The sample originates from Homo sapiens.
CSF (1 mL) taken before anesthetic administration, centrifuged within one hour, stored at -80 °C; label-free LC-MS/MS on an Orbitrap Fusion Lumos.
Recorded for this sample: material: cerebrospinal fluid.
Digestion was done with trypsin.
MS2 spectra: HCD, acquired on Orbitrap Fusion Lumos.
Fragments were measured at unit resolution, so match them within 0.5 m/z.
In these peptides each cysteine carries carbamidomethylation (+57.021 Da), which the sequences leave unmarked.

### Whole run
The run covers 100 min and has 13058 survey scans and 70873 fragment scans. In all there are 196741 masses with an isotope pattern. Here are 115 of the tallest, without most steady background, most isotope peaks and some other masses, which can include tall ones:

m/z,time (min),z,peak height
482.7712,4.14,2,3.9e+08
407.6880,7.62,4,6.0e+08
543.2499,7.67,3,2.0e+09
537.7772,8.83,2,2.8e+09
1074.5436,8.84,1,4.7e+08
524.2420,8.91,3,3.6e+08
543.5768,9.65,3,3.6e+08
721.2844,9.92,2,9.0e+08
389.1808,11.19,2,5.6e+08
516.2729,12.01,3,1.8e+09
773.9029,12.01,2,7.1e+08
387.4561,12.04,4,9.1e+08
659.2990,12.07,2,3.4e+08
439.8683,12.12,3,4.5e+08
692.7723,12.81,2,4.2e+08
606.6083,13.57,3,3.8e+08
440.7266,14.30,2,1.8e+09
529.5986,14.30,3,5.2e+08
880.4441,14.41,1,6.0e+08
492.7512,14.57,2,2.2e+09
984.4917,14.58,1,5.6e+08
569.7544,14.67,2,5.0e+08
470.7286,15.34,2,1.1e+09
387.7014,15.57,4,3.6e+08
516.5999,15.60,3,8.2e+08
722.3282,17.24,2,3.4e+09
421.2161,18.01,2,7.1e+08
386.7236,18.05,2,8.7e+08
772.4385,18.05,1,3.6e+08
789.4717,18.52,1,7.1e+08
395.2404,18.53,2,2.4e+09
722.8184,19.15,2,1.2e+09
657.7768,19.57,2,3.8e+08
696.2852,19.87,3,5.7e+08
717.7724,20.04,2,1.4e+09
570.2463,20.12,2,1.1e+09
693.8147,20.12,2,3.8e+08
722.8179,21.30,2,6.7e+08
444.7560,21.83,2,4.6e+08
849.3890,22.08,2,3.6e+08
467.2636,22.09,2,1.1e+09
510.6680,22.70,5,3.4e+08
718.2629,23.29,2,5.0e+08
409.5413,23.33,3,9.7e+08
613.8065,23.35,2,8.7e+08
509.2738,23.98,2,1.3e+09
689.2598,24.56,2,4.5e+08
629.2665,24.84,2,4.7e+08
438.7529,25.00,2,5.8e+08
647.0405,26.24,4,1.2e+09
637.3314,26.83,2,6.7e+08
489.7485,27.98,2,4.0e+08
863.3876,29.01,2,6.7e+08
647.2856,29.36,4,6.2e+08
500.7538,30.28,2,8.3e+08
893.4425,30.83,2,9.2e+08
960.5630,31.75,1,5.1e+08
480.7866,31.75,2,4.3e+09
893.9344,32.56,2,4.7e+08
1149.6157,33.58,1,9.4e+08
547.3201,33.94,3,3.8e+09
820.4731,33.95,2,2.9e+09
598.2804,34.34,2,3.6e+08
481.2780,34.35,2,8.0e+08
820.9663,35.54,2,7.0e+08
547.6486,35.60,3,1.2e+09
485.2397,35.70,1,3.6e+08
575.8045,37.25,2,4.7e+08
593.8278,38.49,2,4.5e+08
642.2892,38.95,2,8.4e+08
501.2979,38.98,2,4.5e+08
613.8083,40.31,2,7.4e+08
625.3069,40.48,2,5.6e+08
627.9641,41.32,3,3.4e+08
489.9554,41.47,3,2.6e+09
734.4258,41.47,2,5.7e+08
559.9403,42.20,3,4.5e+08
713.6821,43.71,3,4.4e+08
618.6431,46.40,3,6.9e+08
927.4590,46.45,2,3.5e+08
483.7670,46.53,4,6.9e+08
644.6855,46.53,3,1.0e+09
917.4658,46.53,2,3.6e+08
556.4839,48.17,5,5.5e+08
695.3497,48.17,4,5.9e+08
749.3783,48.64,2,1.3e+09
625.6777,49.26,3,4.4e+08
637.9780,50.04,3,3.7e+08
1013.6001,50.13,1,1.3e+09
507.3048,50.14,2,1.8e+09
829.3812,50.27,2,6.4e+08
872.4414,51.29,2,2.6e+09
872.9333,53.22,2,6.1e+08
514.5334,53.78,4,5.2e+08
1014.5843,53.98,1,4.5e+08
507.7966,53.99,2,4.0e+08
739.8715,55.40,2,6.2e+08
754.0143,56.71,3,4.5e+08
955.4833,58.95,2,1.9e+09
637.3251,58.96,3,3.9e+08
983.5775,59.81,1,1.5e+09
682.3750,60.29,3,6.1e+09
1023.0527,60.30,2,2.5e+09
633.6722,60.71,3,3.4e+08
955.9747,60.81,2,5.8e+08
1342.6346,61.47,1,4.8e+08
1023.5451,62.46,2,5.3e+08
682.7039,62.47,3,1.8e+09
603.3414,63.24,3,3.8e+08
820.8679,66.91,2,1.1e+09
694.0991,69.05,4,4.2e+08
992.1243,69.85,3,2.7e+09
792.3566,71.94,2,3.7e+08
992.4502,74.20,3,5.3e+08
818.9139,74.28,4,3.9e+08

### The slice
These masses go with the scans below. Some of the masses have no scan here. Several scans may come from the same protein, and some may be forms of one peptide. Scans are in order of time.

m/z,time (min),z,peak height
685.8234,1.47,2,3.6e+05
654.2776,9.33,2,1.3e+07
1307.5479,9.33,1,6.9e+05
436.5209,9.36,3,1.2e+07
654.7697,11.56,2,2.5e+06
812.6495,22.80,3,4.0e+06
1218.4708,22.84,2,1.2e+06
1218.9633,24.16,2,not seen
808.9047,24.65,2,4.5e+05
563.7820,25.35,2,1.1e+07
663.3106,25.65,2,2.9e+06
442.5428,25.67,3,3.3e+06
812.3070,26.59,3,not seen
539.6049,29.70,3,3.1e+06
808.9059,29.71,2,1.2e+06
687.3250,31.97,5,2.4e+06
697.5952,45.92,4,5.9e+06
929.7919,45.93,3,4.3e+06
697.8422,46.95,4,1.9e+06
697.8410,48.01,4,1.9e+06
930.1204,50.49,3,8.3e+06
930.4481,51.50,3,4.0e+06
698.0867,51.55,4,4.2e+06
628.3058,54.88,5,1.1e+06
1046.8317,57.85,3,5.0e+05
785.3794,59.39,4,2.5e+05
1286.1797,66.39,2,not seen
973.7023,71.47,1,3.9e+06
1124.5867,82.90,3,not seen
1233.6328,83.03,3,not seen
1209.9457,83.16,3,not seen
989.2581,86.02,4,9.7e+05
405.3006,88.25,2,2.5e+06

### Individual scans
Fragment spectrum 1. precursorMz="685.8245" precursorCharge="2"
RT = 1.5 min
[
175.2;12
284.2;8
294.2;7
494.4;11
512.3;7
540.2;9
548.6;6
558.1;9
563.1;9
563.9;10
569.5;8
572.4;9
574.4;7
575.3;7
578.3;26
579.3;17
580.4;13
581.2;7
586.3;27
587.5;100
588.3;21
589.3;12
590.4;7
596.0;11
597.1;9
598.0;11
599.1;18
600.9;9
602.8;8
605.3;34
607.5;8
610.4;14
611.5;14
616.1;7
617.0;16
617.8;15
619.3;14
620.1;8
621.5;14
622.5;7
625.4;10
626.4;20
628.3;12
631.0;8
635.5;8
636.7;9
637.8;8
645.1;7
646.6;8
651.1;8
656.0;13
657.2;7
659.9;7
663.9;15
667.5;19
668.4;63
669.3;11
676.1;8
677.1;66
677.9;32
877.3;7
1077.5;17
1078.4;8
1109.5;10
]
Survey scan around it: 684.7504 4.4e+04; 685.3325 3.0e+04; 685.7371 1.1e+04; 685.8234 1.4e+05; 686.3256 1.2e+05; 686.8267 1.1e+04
Best match: HRAETQEQQ(deam)SR
How sure: toss-up
Alternatives: HRAETQEQ(deam)QSR - long shot; HRAETQ(deam)EQQSR - long shot
The site of the modification is ambiguous.
From: G-protein coupled receptor 37-like 1 (GPR37L1, O60883)
Identified fragments under the best match: 175.2: y1 +R | 877.3: y7 | 1077.5: y9 +AE | 294.2: b2 +HR | 494.4: b4 +AE | 1109.5: b9 | 578.3: b5-NH3 | 677.1: precursor-H2O++ | 1078.4: y9 isotope

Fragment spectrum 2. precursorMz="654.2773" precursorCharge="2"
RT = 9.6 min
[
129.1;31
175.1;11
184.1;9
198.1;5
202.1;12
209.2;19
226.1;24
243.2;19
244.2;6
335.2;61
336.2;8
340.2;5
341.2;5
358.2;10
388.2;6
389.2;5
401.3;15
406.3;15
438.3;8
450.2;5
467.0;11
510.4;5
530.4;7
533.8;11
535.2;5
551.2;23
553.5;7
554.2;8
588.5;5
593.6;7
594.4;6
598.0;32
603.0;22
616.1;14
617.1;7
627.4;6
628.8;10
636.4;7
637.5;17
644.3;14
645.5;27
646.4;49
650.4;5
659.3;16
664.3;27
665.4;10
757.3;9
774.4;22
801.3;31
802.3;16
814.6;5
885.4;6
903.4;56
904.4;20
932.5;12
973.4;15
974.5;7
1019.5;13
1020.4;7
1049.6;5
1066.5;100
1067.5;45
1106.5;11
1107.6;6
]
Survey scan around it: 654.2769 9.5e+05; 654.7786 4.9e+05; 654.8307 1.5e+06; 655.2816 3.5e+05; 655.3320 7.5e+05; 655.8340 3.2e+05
Best match: SNSSMHITDCR
How sure: near certain
From: Ribonuclease pancreatic (RNASE1, P07998)
Identified fragments: 175.1: y1 +R | 335.2: y2 +C | 450.2: y3 +D | 551.2: y4 +T | 664.3: y5 +I | 801.3: y6 +H | 401.3: y6++ | 932.5: y7 +M | 467.0: y7++ | 1019.5: y8 +S | 510.4: y8++ | 1106.5: y9 +S | 202.1: b2 +SN | 644.3: b6 | 757.3: b7 +I | 973.4: b9 +TD | 184.1: b2-H2O | 358.2: b4-H2O | 627.4: b6-NH3 | 645.5: precursor-H2O++ | 665.4: y5 isotope | 802.3: y6 isotope | 974.5: b9 isotope | 1020.4: y8 isotope | 1107.6: y9 isotope

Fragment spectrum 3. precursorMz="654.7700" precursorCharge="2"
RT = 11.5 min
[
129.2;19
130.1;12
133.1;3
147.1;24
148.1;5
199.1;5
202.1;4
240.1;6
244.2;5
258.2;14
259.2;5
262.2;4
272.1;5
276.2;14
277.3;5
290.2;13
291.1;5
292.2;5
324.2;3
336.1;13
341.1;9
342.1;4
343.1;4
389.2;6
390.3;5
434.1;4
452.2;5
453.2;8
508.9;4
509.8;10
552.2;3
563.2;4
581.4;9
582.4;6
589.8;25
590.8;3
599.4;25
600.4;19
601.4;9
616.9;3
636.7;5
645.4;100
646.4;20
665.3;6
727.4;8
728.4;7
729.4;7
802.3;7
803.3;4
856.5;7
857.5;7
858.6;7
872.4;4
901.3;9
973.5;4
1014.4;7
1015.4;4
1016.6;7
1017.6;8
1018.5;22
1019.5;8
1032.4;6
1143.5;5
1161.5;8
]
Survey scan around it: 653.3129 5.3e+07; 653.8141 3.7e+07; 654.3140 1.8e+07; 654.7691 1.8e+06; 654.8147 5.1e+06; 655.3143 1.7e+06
Best match: SNSSMHITDCR(cit)
How sure: toss-up
From: Ribonuclease pancreatic (RNASE1, P07998), if the peptide is right
Identified fragments: 336.1: y2 +CR(cit) | 552.2: y4 +TD | 665.3: y5 +I | 802.3: y6 +H | 202.1: b2 +SN | 858.6: b8 | 973.5: b9 +D | 434.1: y3-NH3 | 272.1: b3-NH3 | 645.4: precursor-H2O++ | 803.3: y6 isotope

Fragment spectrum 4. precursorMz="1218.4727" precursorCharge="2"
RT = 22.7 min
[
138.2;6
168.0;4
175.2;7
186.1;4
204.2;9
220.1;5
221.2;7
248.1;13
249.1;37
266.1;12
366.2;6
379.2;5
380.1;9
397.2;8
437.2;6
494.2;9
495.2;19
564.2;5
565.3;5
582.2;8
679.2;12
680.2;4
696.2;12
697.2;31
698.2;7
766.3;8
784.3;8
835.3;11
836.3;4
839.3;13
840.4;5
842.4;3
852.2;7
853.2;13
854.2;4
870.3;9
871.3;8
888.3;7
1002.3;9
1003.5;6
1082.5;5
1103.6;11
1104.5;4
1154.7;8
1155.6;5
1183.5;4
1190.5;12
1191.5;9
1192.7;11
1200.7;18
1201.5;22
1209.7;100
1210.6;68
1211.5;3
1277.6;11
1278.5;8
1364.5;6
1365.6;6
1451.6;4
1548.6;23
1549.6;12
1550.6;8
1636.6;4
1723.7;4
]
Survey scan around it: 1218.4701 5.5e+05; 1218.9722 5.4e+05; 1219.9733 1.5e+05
Best match: QHMDSDSSPSSSSTYCNQMMR
How sure: near certain
From: Ribonuclease pancreatic (RNASE1, P07998)
Identified fragments: 175.2: y1 +R | 437.2: y3 +MM | 565.3: y4 +Q | 679.2: y5 +N | 839.3: y6 +C | 1002.3: y7 +Y | 1103.6: y8 +T | 1190.5: y9 +S | 1277.6: y10 +S | 1364.5: y11 +S | 1451.6: y12 +S | 1548.6: y13 +P | 1154.7: y20++ | 266.1: b2 +QH | 397.2: b3 +M | 888.3: b8 | 248.1: b2-H2O | 249.1: b2-NH3 | 379.2: b3-H2O | 380.1: b3-NH3 | 494.2: b4-H2O | 495.2: b4-NH3 | 582.2: b5-NH3 | 696.2: b6-H2O | 697.2: b6-NH3 | 784.3: b7-NH3 | 870.3: b8-H2O | 1209.7: precursor-H2O++ | 680.2: y5 isotope | 698.2: b6-NH3 isotope | 840.4: y6 isotope | 1003.5: y7 isotope | 1104.5: y8 isotope | 1191.5: y9 isotope | 1278.5: y10 isotope | 1365.6: y11 isotope | 1549.6: y13 isotope

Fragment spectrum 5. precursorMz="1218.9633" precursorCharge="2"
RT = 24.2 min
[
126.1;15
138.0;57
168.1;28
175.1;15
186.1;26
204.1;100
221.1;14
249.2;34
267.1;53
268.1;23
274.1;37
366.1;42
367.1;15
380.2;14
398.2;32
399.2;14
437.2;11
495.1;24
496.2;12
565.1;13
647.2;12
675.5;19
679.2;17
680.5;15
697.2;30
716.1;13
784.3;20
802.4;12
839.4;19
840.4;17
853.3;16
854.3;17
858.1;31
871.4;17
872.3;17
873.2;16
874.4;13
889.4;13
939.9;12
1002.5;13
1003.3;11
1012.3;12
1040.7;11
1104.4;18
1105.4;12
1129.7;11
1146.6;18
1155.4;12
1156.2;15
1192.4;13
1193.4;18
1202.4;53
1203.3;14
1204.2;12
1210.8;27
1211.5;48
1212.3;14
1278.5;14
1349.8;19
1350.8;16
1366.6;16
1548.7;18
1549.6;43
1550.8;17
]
Against scan 4, this peptide measures about 0.98 Da heavier. The peaks in common include that scan's y1, y3, y4, y5, y6, y7 and y13.
Best match: Q(deam)HMDSDSSPSSSSTYCNQMMR
How sure: near certain
From: Ribonuclease pancreatic (RNASE1, P07998)
Identified fragments: 175.1: y1 +R | 437.2: y3 +MM | 565.1: y4 +Q | 679.2: y5 +N | 839.4: y6 +C | 1002.5: y7 +Y | 1548.7: y13 | 267.1: b2 +Q(deam)H | 398.2: b3 +M | 802.4: b7 | 889.4: b8 +S | 249.2: b2-H2O | 380.2: b3-H2O | 495.1: b4-H2O | 697.2: b6-H2O | 784.3: b7-H2O | 871.4: b8-H2O | 872.3: b8-NH3 | 1210.8: precursor-NH3++

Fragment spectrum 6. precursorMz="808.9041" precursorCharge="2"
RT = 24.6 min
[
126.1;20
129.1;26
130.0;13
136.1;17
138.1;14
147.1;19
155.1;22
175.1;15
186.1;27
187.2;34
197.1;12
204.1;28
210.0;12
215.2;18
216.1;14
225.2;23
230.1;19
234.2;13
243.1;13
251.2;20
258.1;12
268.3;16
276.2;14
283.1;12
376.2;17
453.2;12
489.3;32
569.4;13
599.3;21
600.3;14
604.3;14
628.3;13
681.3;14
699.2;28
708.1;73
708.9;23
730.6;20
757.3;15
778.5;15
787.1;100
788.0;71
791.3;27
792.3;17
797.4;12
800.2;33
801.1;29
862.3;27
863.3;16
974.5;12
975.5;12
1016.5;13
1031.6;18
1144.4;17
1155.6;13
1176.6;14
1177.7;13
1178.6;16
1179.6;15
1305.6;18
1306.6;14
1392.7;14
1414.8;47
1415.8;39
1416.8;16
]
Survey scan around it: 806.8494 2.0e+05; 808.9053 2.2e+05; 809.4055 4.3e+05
Best match: HSTIFENLAN(deam)KADR
How sure: toss-up
Alternatives: HSTIFEN(deam)LANKADR - long shot
The site of the modification is ambiguous.
From: Serotransferrin (TF, P02787), if the peptide is right
Identified fragments under the best match: 175.1: y1 +R | 489.3: y4 +KAD | 604.3: y5 +N(deam) | 1031.6: y9 | 1178.6: y10 +F | 1392.7: y12 +TI | 225.2: b2 +HS | 197.1: a2 | 800.2: precursor-H2O++ | 1179.6: y10 isotope

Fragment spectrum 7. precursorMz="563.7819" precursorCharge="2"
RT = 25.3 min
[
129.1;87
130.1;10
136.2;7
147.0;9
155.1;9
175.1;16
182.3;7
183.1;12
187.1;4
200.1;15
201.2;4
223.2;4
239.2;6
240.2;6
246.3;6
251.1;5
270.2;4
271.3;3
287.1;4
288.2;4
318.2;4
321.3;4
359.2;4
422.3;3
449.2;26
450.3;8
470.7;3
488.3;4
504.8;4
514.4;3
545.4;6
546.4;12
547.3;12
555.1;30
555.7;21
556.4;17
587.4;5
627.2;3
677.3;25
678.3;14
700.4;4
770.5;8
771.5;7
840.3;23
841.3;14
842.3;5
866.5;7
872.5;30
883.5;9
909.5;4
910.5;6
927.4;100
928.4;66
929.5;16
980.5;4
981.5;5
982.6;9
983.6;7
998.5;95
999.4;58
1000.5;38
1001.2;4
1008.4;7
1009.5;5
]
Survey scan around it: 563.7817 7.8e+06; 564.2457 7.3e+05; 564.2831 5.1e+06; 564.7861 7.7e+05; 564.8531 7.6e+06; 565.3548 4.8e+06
Best match: none found

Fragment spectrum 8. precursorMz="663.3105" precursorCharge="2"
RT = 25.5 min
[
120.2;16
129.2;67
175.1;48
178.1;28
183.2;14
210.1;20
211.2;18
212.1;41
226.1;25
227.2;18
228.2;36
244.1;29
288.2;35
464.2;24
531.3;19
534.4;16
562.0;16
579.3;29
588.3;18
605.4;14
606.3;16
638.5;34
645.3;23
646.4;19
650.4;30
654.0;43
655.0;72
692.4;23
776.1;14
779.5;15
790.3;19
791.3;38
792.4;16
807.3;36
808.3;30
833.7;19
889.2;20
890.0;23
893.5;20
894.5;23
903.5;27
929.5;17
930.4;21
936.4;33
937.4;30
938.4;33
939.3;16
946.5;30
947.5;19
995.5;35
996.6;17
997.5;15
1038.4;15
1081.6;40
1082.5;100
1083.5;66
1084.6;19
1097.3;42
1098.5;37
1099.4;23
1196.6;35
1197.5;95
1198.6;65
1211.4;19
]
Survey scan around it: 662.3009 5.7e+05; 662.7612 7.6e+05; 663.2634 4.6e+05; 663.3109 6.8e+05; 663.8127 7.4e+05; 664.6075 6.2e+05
Best match: KDSGFQ(deam)MNQ(deam)LR
How sure: very likely
Alternatives: KDSGFQ(deam)MN(deam)QLR - long shot
The site of the modification is ambiguous.
From: Serotransferrin (TF, P02787)
Identified fragments under the best match: 175.1: y1 +R | 288.2: y2 +L | 531.3: y4 +NQ(deam) | 791.3: y6 +Q(deam)M | 938.4: y7 +F | 995.5: y8 +G | 1082.5: y9 +S | 1197.5: y10 +D | 244.1: b2 +KD | 1038.4: b9 | 645.3: y5-NH3 | 226.1: b2-H2O | 654.0: precursor-H2O++ | 120.2: immonium F | 792.4: y6 isotope | 939.3: y7 isotope | 996.6: y8 isotope | 1083.5: y9 isotope | 1198.6: y10 isotope

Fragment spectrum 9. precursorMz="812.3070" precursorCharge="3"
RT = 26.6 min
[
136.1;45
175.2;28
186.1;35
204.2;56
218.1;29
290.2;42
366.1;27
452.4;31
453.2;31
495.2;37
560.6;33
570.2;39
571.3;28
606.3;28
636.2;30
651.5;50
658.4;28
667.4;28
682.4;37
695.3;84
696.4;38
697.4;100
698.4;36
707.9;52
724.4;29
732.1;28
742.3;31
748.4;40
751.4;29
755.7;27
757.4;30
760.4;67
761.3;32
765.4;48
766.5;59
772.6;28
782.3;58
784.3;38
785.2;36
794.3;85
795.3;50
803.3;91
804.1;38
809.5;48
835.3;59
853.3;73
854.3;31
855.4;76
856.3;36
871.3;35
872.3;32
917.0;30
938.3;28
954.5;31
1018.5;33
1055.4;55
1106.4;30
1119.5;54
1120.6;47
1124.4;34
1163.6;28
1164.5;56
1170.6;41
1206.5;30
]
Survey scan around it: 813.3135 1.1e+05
Best match: (pyro)-QHMDSDSSPSSSSTYCNQM(ox)MR
How sure: toss-up
Alternatives: (pyro)-QHMDSDSSPSSSSTYCNQMM(ox)R - toss-up
The site of the modification is ambiguous.
From: Ribonuclease pancreatic (RNASE1, P07998)
Identified fragments under the best match: 175.2: y1 +R | 453.2: y3 +M(ox)M | 695.3: y5 +NQ | 855.4: y6 +C | 1018.5: y7 +Y | 1119.5: y8 +T | 1206.5: y9 +S | 495.2: b4 | 784.3: b7 +SDS | 871.3: b8 +S | 1055.4: b10 +PS | 853.3: b8-H2O | 606.3: b12-H2O++ | 136.1: immonium Y | 696.4: y5 isotope | 854.3: b8-H2O isotope | 856.3: y6 isotope | 1120.6: y8 isotope

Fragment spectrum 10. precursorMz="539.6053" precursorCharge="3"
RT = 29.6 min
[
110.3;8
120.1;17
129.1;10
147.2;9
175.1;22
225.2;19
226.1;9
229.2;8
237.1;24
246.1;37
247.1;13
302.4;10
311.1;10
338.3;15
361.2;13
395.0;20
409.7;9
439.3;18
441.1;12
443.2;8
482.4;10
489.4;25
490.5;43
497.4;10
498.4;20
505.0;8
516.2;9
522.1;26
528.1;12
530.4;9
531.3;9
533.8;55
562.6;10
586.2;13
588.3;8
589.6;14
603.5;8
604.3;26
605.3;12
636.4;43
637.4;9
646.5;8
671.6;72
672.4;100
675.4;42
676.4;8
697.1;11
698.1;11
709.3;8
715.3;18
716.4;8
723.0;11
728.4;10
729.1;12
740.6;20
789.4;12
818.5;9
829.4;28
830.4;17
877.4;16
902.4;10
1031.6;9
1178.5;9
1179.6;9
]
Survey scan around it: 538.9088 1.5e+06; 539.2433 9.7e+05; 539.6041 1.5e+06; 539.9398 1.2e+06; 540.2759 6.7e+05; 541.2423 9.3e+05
Best match: HSTIFENLAN(deam)KADR
How sure: very likely
From: Serotransferrin (TF, P02787)
Identified fragments: 175.1: y1 +R | 361.2: y3 +AD | 489.4: y4 +K | 604.3: y5 +N(deam) | 675.4: y6 +A | 338.3: y6++ | 395.0: y7++ +L | 902.4: y8 +N | 1031.6: y9 +E | 516.2: y9++ | 1178.5: y10 +F | 646.5: y11++ +I | 697.1: y12++ +T | 740.6: y13++ +S | 225.2: b2 +HS | 439.3: b4 +TI | 715.3: b6 +FE | 829.4: b7 +N | 498.4: b9-H2O++ | 533.8: precursor-H2O+++ | 120.1: immonium F | 605.3: y5 isotope | 676.4: y6 isotope | 716.4: b6 isotope | 830.4: b7 isotope

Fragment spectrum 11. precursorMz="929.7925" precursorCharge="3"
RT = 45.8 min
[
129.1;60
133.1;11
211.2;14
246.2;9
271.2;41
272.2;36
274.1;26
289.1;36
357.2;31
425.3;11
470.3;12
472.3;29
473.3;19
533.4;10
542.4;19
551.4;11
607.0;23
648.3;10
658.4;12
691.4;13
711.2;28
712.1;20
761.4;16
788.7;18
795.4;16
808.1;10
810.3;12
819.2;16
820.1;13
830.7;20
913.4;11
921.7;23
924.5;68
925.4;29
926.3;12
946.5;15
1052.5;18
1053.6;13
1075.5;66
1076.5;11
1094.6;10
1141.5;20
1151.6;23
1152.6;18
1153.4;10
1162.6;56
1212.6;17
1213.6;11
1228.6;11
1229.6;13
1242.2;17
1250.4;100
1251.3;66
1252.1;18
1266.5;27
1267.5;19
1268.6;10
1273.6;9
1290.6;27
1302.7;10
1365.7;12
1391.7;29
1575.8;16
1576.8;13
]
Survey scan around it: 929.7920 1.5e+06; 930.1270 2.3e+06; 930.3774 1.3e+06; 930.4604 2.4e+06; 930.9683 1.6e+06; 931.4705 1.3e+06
Best match: CKPVNTFVHEPLVDVQNVCFQEK
How sure: near certain
From: Ribonuclease pancreatic (RNASE1, P07998)
Identified fragments: 551.4: y4 | 711.2: y5 +C | 810.3: y6 +V | 924.5: y7 +N | 1052.5: y8 +Q | 1151.6: y9 +V | 1266.5: y10 +D | 1365.7: y11 +V | 1575.8: y13 +PL | 788.7: y13++ | 921.7: y15++ +HE | 1250.4: y21++ | 289.1: b2 +CK | 946.5: b8 | 542.4: b9++ +H | 1212.6: b10 +E | 607.0: b10++ | 761.4: b13++ +PLV | 819.2: b14++ +D | 129.1: y1-H2O | 271.2: b2-H2O | 133.1: a1 | 533.4: y4-H2O or b9-H2O++ | 925.4: y7 isotope | 1053.6: y8 isotope | 1152.6: y9 isotope | 1213.6: b10 isotope | 1267.5: y10 isotope | 1576.8: y13 isotope

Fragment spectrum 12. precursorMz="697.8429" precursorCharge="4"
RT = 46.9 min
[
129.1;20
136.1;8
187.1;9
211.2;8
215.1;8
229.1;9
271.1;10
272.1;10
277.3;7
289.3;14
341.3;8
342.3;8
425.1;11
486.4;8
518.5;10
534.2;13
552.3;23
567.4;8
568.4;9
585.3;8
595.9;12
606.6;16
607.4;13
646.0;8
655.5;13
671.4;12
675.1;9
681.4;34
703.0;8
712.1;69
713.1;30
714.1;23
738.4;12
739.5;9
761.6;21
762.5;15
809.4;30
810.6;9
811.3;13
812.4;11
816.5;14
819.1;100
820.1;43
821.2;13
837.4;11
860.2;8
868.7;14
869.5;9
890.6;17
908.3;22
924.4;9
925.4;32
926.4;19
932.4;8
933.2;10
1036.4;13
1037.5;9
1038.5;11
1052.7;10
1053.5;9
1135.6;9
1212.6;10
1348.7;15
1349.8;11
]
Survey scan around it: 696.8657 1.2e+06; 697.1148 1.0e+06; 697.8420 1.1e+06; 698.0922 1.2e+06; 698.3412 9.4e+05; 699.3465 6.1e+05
Against scan 11, the neutral mass is about 0.99 Da heavier. Recurring here: scan 11's b2, b10, b13++ and b14++.
Best match: CKPVNTFVHEPLVDVQNVCFQ(deam)EK
How sure: likely
From: Ribonuclease pancreatic (RNASE1, P07998), if the peptide is right
Identified fragments: 552.3: y4 | 811.3: y6 +VC | 925.4: y7 +N | 1053.5: y8 +Q | 289.3: b2 +CK | 1212.6: b10 | 655.5: b11++ +P | 761.6: b13++ +LV | 819.1: b14++ +D | 868.7: b15++ +V | 932.4: b16++ +Q | 129.1: y1-H2O | 534.2: y4-H2O | 908.3: y7-NH3 | 1135.6: y9-NH3 | 271.1: b2-H2O | 703.0: b12-H2O++ | 712.1: b12++ or y5 | 926.4: y7 isotope

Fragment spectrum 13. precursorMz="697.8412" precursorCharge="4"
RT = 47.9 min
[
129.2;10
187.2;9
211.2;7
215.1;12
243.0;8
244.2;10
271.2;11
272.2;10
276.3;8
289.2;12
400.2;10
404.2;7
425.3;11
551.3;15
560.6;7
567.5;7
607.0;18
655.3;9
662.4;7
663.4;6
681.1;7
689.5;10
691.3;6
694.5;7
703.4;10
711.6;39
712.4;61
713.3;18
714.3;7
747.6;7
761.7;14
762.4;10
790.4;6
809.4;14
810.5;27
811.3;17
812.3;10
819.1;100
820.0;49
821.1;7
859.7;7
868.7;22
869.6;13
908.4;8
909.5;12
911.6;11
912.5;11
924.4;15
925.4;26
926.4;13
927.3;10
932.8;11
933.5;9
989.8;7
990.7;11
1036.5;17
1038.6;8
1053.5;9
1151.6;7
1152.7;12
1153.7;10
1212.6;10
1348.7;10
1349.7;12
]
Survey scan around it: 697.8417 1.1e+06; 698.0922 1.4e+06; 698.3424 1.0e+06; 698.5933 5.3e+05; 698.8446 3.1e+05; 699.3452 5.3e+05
Compared with scan 11, this peptide measures about 0.98 Da heavier. The peaks in common include scan 11's b2, b10, b10++, b13++, b14++, y4, y5 and y6.
Best match: CKPVNTFVHEPLVDVQN(deam)VCFQEK
How sure: toss-up
Alternatives: CKPVNTFVHEPLVDVQ(deam)NVCFQEK - long shot
The site of the modification is ambiguous.
From: Ribonuclease pancreatic (RNASE1, P07998)
Identified fragments under the best match: 404.2: y3 +QEK | 551.3: y4 +F | 711.6: y5 +C | 810.5: y6 +V | 925.4: y7 +N(deam) | 1053.5: y8 +Q | 289.2: b2 +CK | 1212.6: b10 | 607.0: b10++ | 655.3: b11++ +P | 761.7: b13++ +LV | 819.1: b14++ +D | 868.7: b15++ +V | 932.8: b16++ +Q | 129.2: y1-H2O | 908.4: y7-NH3 | 1348.7: y11-H2O | 1349.7: y11-NH3 | 271.2: b2-H2O | 859.7: b15-H2O++ | 1152.7: y9 or y19++ | 811.3: y6 isotope | 926.4: y7 isotope

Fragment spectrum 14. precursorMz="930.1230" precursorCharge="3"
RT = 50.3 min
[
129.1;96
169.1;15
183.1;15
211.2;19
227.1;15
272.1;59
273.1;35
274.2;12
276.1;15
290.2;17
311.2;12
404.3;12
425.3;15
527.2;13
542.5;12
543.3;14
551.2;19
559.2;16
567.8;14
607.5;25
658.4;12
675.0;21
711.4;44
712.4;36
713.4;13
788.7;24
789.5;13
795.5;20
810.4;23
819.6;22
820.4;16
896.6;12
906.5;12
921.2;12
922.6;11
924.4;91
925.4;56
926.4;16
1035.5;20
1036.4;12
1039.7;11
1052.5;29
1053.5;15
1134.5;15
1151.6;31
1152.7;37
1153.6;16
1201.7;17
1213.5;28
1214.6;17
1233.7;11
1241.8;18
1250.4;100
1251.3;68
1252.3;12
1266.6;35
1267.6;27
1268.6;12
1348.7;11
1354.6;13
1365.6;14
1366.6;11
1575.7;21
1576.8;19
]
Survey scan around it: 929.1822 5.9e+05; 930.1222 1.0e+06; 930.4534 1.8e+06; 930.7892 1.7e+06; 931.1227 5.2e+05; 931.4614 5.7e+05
Against scan 11, the neutral mass is about 0.99 Da heavier. Shared peaks include scan 11's y7, y8, y9, y10, y11, y13, y13++ and y21++.
Best match: CKPVN(deam)TFVHEPLVDVQNVCFQEK
How sure: likely
From: Ribonuclease pancreatic (RNASE1, P07998), if the peptide is right
Identified fragments: 276.1: y2 +EK | 404.3: y3 +Q | 551.2: y4 +F | 711.4: y5 +C | 810.4: y6 +V | 924.4: y7 +N | 1052.5: y8 +Q | 1151.6: y9 +V | 1266.6: y10 +D | 1365.6: y11 +V | 1575.7: y13 +PL | 788.7: y13++ | 1152.7: y19++ | 1250.4: y21++ +PV | 1213.5: b10 | 607.5: b10++ | 819.6: b14++ | 1039.7: b18++ | 129.1: y1-H2O | 906.5: y7-H2O | 1134.5: y9-NH3 | 1241.8: y21-H2O++ | 272.1: b2-NH3 | 820.4: a7 | 1035.5: y17-H2O++ or y8-NH3 | 925.4: y7 isotope | 1053.5: y8 isotope | 1214.6: b10 isotope | 1267.6: y10 isotope | 1366.6: y11 isotope | 1576.8: y13 isotope

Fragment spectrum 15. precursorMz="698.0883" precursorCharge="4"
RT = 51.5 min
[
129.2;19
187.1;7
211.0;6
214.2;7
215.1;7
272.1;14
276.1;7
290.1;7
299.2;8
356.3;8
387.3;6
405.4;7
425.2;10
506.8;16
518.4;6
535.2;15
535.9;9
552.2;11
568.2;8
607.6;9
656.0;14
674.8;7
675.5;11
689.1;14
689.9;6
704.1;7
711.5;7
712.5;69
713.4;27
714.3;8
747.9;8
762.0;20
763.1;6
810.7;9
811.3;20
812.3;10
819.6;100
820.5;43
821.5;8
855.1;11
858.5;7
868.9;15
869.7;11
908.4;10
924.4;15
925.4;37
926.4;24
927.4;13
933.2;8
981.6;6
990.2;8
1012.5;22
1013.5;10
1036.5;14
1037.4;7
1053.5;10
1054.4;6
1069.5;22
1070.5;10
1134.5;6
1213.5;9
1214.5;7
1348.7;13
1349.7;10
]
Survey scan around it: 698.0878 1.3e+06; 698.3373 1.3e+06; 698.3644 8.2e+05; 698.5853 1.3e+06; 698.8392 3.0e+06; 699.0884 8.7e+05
Best match: CKPVN(deam)TFVHEPLVDVQNVCFQ(deam)EK
How sure: very likely
From: Ribonuclease pancreatic (RNASE1, P07998)
Identified fragments: 276.1: y2 +EK | 405.4: y3 +Q(deam) | 552.2: y4 +F | 811.3: y6 +VC | 925.4: y7 +N | 1053.5: y8 +Q | 425.2: b7++ | 1213.5: b10 +VHE | 607.6: b10++ | 656.0: b11++ +P | 762.0: b13++ +LV | 819.6: b14++ +D | 868.9: b15++ +V | 933.2: b16++ +Q | 990.2: b17++ +N | 129.2: y1-H2O | 387.3: y3-H2O | 535.2: y4-NH3 | 908.4: y7-NH3 | 1134.5: y9-H2O | 674.8: y11-H2O++ | 272.1: b2-NH3 | 810.7: b14-H2O++ | 712.5: b12++ or y5 | 812.3: y6 isotope | 926.4: y7 isotope | 1054.4: y8 isotope | 1214.5: b10 isotope

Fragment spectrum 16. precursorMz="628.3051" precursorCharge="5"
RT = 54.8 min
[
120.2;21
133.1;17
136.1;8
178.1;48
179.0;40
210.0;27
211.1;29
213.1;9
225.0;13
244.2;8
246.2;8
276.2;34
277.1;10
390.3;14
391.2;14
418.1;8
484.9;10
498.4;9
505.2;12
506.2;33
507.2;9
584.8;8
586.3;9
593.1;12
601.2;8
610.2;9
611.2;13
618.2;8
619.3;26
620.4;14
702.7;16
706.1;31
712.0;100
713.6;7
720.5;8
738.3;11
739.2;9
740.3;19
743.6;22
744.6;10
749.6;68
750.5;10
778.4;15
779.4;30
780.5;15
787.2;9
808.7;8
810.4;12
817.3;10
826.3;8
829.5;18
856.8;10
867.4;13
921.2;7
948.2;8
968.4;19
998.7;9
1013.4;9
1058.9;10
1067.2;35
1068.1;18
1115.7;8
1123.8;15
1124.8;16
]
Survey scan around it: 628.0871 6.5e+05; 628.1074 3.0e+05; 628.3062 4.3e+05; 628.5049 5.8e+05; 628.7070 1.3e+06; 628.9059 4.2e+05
Best match: HSTIFENLANKADRDQYELLCLDN(deam)TR
How sure: toss-up
Alternatives: HSTIFENLANKADRDQ(deam)YELLCLDNTR - long shot; HSTIFENLAN(deam)KADRDQYELLCLDNTR - long shot
The site of the modification is ambiguous.
From: Serotransferrin (TF, P02787)
Identified fragments under the best match: 276.2: y2 +TR | 391.2: y3 +N(deam) | 506.2: y4 +D | 619.3: y5 +L | 779.4: y6 +C | 390.3: y6++ | 713.6: y11++ | 808.7: y20+++ | 225.0: b2 +HS | 586.3: b5 +TIF | 829.5: b7 +EN | 1013.4: b9 +LA | 856.8: b15++ | 921.2: b16++ +Q | 1067.2: b18++ +YE | 712.0: b18+++ | 1123.8: b19++ +L | 749.6: b19+++ | 120.2: immonium F | 136.1: immonium Y | 620.4: y5 isotope | 780.5: y6 isotope

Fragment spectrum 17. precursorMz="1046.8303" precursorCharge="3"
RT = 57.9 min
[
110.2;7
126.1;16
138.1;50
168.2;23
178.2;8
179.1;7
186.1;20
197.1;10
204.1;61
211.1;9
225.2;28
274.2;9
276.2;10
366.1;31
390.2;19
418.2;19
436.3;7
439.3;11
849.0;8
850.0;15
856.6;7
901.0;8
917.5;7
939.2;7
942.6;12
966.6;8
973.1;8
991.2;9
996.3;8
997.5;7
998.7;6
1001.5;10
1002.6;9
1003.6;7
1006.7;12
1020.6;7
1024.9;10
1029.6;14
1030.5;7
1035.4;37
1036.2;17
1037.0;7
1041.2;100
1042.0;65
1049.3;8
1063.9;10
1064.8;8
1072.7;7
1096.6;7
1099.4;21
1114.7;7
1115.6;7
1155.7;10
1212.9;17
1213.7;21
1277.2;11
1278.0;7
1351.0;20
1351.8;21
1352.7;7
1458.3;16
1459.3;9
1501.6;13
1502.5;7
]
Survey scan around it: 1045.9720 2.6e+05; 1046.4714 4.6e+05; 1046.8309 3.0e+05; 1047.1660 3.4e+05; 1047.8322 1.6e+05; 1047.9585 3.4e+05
Relative to scan 10, this peptide measures about 1521.67 Da heavier. Shared peaks include that scan's b2 and b4. Moved by the same mass, divided by the ion's charge: scan 10's y6++ to 1099.4 (y18++ here), y7++ to 1155.7 (y19++ here), y9++ to 1277.2 (y21++ here), y13++ to 1501.6 (y25++ here).
Best match: HSTIFENLAN(deam)KADRDQ(deam)YELLCLDNTR
How sure: likely
From: Serotransferrin (TF, P02787), if the peptide is right
Identified fragments: 276.2: y2 +TR | 390.2: y3 +N | 1063.9: y17++ | 1099.4: y18++ +A | 1155.7: y19++ +L | 1212.9: y20++ +N | 1277.2: y21++ +E | 1351.0: y22++ +F | 901.0: y22+++ | 1501.6: y25++ +STI | 1001.5: y25+++ | 225.2: b2 +HS | 439.3: b4 +TI | 942.6: b8 | 917.5: b23+++ | 197.1: a2 | 1041.2: precursor-H2O+++

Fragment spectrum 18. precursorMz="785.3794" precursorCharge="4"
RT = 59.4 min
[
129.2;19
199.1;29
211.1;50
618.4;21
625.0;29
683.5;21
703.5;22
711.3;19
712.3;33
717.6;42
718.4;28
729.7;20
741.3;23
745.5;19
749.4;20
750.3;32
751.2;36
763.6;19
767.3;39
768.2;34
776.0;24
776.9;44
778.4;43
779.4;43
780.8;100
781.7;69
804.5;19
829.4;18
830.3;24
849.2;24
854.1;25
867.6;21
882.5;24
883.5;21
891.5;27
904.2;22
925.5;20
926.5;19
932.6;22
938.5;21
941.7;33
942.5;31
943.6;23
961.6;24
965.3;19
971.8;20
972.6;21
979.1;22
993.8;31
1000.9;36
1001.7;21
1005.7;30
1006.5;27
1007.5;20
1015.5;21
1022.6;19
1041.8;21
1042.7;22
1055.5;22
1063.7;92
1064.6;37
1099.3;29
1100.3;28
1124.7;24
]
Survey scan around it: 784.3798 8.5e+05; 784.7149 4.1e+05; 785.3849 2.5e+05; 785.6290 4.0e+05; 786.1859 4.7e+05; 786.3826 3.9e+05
Best match: not identified

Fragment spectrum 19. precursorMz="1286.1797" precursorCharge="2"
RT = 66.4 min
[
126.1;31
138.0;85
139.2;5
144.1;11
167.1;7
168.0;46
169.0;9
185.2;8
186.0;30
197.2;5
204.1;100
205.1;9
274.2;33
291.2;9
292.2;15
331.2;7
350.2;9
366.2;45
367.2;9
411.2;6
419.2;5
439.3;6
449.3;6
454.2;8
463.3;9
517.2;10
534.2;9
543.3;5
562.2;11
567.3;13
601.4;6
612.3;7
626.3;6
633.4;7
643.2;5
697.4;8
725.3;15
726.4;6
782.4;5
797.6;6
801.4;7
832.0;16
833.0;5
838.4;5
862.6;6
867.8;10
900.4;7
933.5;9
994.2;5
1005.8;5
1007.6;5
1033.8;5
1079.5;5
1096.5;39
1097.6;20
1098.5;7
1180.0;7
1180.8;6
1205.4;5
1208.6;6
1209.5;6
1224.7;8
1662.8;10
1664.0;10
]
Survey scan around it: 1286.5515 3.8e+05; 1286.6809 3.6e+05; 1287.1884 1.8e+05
Best match: LVYDAYLAPNNLKPVVAEFYGSK
How sure: near certain
From: Serotransferrin (TF, P02787)
Identified fragments: 291.2: y3 +GSK | 454.2: y4 +Y | 601.4: y5 +F | 801.4: y7 +AE | 900.4: y8 +V | 1096.5: y10 +PV | 1224.7: y11 +K | 1662.8: y15 | 832.0: y15++ | 867.8: y16++ +A | 1005.8: y18++ +YL | 562.2: b5 | 725.3: b6 +Y | 838.4: b7 +L | 274.2: y3-NH3 | 1079.5: y10-NH3 | 185.2: a2 | 463.3: a4 | 534.2: a5 | 697.4: a6 | 1097.6: y10 isotope | 1664.0: y15 isotope

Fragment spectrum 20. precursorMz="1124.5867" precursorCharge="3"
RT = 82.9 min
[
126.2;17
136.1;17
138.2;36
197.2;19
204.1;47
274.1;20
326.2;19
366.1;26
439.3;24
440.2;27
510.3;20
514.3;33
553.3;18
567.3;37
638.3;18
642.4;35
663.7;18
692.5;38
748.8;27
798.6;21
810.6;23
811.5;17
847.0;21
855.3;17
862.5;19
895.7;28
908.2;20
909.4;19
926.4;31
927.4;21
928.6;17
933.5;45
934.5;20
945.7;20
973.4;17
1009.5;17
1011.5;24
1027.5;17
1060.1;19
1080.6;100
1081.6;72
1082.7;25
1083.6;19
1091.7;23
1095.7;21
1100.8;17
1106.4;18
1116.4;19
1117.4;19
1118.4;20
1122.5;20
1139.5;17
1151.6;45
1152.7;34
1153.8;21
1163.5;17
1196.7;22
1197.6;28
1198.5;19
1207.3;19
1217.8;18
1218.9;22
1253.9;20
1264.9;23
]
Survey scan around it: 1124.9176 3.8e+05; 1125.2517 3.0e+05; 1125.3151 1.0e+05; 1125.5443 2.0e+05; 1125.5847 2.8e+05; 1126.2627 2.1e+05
Best match: AIAANEADAVTLDAGLVYDAYLAPNNLKPVVAE
How sure: very likely
From: Serotransferrin (TF, P02787)
Identified fragments: 514.3: y5 | 642.4: y6 +K | 1080.6: y10 | 1151.6: y11 +A | 926.4: b10 | 1027.5: b11 +T | 692.5: b15++ | 748.8: b16++ +L | 798.6: b17++ +V | 553.3: b6-NH3 | 1009.5: b11-H2O | 1122.5: b12-H2O | 136.1: immonium Y | 927.4: b10 isotope | 1081.6: y10 isotope | 1152.7: y11 isotope

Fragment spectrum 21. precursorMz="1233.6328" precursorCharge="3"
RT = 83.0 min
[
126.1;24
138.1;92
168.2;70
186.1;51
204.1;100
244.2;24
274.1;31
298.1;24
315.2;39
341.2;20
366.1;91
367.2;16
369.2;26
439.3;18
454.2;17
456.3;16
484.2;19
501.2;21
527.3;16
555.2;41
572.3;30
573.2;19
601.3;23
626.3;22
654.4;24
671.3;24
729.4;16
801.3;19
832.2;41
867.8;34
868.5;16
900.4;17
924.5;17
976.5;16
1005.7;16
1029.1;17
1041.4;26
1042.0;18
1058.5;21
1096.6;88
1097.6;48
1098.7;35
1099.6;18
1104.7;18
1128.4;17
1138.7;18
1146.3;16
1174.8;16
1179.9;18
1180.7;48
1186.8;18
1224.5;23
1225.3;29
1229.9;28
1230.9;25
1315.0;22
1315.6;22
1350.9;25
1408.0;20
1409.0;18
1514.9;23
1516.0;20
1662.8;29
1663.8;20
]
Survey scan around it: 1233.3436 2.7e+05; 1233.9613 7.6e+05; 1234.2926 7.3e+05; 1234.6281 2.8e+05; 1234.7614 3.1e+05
Against scan 19, this peptide measures about 1127.53 Da heavier. Shared peaks include scan 19's y5, y7, y8, y10, y15, y15++, y16++ and y18++.
Best match: ANEADAVTLDAGLVYDAYLAPNNLKPVVAEFYGSK
How sure: very likely
From: Serotransferrin (TF, P02787)
Identified fragments: 454.2: y4 | 601.3: y5 +F | 801.3: y7 +AE | 900.4: y8 +V | 1096.6: y10 +PV | 1662.8: y15 | 832.2: y15++ | 867.8: y16++ +A | 924.5: y17++ +L | 1005.7: y18++ +Y | 1041.4: y19++ +A | 1229.9: y22++ +VYD | 1315.0: y24++ +GL | 1408.0: y26++ +DA | 1514.9: y28++ +TL | 186.1: b2 +AN | 315.2: b3 +E | 501.2: b5 +AD | 572.3: b6 +A | 671.3: b7 +V | 1128.4: b12 | 1350.9: b26++ | 274.1: y3-NH3 | 168.2: b2-H2O | 298.1: b3-NH3 | 369.2: b4-NH3 | 484.2: b5-NH3 | 555.2: b6-NH3 | 654.4: b7-NH3 | 868.5: b9-NH3 | 1058.5: b21-H2O++ | 1224.5: b13-NH3 or y11 | 1097.6: y10 isotope | 1663.8: y15 isotope

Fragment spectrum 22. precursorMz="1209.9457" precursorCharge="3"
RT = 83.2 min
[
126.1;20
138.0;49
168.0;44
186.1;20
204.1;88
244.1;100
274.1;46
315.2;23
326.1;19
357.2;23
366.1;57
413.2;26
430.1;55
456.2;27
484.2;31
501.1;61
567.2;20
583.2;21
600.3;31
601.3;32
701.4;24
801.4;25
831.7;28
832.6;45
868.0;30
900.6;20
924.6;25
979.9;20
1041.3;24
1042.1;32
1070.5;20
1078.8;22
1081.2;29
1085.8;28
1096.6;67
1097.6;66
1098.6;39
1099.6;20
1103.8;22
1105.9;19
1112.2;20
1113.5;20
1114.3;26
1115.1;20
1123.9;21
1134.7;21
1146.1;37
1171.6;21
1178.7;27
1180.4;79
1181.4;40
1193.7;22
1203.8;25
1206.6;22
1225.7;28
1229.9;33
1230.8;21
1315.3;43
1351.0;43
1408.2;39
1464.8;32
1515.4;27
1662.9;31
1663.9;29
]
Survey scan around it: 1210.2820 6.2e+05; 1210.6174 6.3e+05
Relative to scan 21, this peptide measures about 71.06 Da lighter. Recurring here: scan 21's y5, y7, y8, y10, y15, y19++, y22++ and y26++. Shifted by that mass: that scan's b3 to 244.1 (b2 here), b5 to 430.1 (b4 here), b6 to 501.1 (b5 here), b7 to 600.3 (b6 here).
Best match: NEADAVTLDAGLVYDAYLAPNNLKPVVAEFYGSK
How sure: near certain
From: Serotransferrin (TF, P02787)
Identified fragments: 601.3: y5 | 801.4: y7 +AE | 900.6: y8 +V | 1096.6: y10 +PV | 1662.9: y15 | 1041.3: y19++ | 1180.4: y21++ +YD | 1229.9: y22++ +V | 1408.2: y26++ | 244.1: b2 +NE | 315.2: b3 +A | 430.1: b4 +D | 501.1: b5 +A | 600.3: b6 +V | 701.4: b7 +T | 1146.1: b22++ | 413.2: b4-NH3 | 484.2: b5-NH3 | 1193.7: b23-H2O++ | 583.2: b6-NH3 or y5-H2O | 1663.9: y15 isotope

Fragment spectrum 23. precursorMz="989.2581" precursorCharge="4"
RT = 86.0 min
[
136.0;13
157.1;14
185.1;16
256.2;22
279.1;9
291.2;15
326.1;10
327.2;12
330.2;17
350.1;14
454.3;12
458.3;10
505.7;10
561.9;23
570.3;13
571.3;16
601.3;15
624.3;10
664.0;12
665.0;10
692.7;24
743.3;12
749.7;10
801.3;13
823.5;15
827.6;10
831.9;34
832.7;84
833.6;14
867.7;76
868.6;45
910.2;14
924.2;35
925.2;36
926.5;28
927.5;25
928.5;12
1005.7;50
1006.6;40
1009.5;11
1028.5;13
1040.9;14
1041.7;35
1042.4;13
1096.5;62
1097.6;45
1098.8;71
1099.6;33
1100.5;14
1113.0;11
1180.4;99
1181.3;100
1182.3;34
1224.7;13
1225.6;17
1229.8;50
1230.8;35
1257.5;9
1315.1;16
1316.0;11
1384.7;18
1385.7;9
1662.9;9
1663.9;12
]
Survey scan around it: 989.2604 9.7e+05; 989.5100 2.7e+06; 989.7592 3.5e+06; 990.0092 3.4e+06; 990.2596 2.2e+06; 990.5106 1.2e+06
Against scan 21, this peptide measures about 255.13 Da heavier. The peaks in common include scan 21's y15, y15++, y16++, y17++, y18++, y19++, y22++ and y24++. Shifted by that mass: scan 21's b3 to 570.3 (b6 here), b6 to 827.6 (b9 here), b7 to 926.5 (b10 here).
Best match: AIAANEADAVTLDAGLVYDAYLAPNNLKPVVAEFYGSK
How sure: near certain
From: Serotransferrin (TF, P02787)
Identified fragments: 291.2: y3 +GSK | 454.3: y4 +Y | 601.3: y5 +F | 801.3: y7 +AE | 1096.5: y10 +PVV | 1224.7: y11 +K | 1662.9: y15 | 831.9: y15++ | 867.7: y16++ +A | 924.2: y17++ +L | 1005.7: y18++ +Y | 1040.9: y19++ +A | 1098.8: y20++ +D | 1180.4: y21++ +Y | 1229.8: y22++ +V | 1315.1: y24++ +GL | 1257.5: y36+++ | 185.1: b2 +AI | 256.2: b3 +A | 327.2: b4 +A | 570.3: b6 +NE | 827.6: b9 +ADA | 926.5: b10 +V | 664.0: b14++ | 624.3: b7-NH3 | 1009.5: b11-H2O | 157.1: a2 | 136.0: immonium Y | 1097.6: y10 isotope | 1663.9: y15 isotope

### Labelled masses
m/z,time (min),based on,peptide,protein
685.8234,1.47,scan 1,HRAETQEQQ(deam)SR (site uncertain),GPR37L1
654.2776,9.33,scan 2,SNSSMHITDCR,RNASE1
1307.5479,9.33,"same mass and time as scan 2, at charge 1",SNSSMHITDCR,RNASE1
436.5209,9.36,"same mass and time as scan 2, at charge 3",SNSSMHITDCR,RNASE1
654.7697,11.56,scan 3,SNSSMHITDCR(cit) (only a guess),"RNASE1, if the peptide is right"
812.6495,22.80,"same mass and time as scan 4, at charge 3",QHMDSDSSPSSSSTYCNQMMR,RNASE1
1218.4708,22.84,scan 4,QHMDSDSSPSSSSTYCNQMMR,RNASE1
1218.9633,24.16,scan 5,Q(deam)HMDSDSSPSSSSTYCNQMMR,RNASE1
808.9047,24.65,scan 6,HSTIFENLAN(deam)KADR (only a guess),"TF, if the peptide is right"
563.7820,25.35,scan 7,unassigned,-
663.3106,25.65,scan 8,KDSGFQ(deam)MNQ(deam)LR (site uncertain),TF
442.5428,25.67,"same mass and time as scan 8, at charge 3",KDSGFQ(deam)MNQ(deam)LR (site uncertain),TF
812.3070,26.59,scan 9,(pyro)-QHMDSDSSPSSSSTYCNQM(ox)MR (site uncertain),RNASE1
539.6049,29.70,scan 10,HSTIFENLAN(deam)KADR,TF
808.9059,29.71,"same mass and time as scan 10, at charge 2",HSTIFENLAN(deam)KADR,TF
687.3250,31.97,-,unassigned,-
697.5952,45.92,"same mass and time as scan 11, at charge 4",CKPVNTFVHEPLVDVQNVCFQEK,RNASE1
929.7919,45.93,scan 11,CKPVNTFVHEPLVDVQNVCFQEK,RNASE1
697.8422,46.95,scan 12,CKPVNTFVHEPLVDVQNVCFQ(deam)EK (uncertain),"RNASE1, if the peptide is right"
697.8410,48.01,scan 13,CKPVNTFVHEPLVDVQN(deam)VCFQEK (site uncertain),RNASE1
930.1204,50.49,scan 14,CKPVN(deam)TFVHEPLVDVQNVCFQEK (uncertain),"RNASE1, if the peptide is right"
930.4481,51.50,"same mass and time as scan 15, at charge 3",CKPVN(deam)TFVHEPLVDVQNVCFQ(deam)EK,RNASE1
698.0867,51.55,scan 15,CKPVN(deam)TFVHEPLVDVQNVCFQ(deam)EK,RNASE1
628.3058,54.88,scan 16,HSTIFENLANKADRDQYELLCLDN(deam)TR (site uncertain),TF
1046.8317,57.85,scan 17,HSTIFENLAN(deam)KADRDQ(deam)YELLCLDNTR (uncertain),"TF, if the peptide is right"
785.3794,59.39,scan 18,unassigned,-
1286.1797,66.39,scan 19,LVYDAYLAPNNLKPVVAEFYGSK,TF
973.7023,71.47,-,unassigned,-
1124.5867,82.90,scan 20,AIAANEADAVTLDAGLVYDAYLAPNNLKPVVAE,TF
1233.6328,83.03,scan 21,ANEADAVTLDAGLVYDAYLAPNNLKPVVAEFYGSK,TF
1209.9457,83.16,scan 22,NEADAVTLDAGLVYDAYLAPNNLKPVVAEFYGSK,TF
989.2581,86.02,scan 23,AIAANEADAVTLDAGLVYDAYLAPNNLKPVVAEFYGSK,TF
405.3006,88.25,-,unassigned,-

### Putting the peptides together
- Scans 2, 4, 5, 9, 11, 13 and 15: 3 peptides of Ribonuclease pancreatic (RNASE1, P07998). These scans cover residues 39-59, 68-90 and 103-113 of its 156 residues. Scans 3, 12 and 14 may belong here too.
- Scans 8, 10, 16, 19, 20, 21, 22 and 23: 8 peptides of Serotransferrin (TF, P02787). These scans cover residues 70-107, 122-132 and 226-251 of its 698 residues. Scans 6 and 17 may belong here too.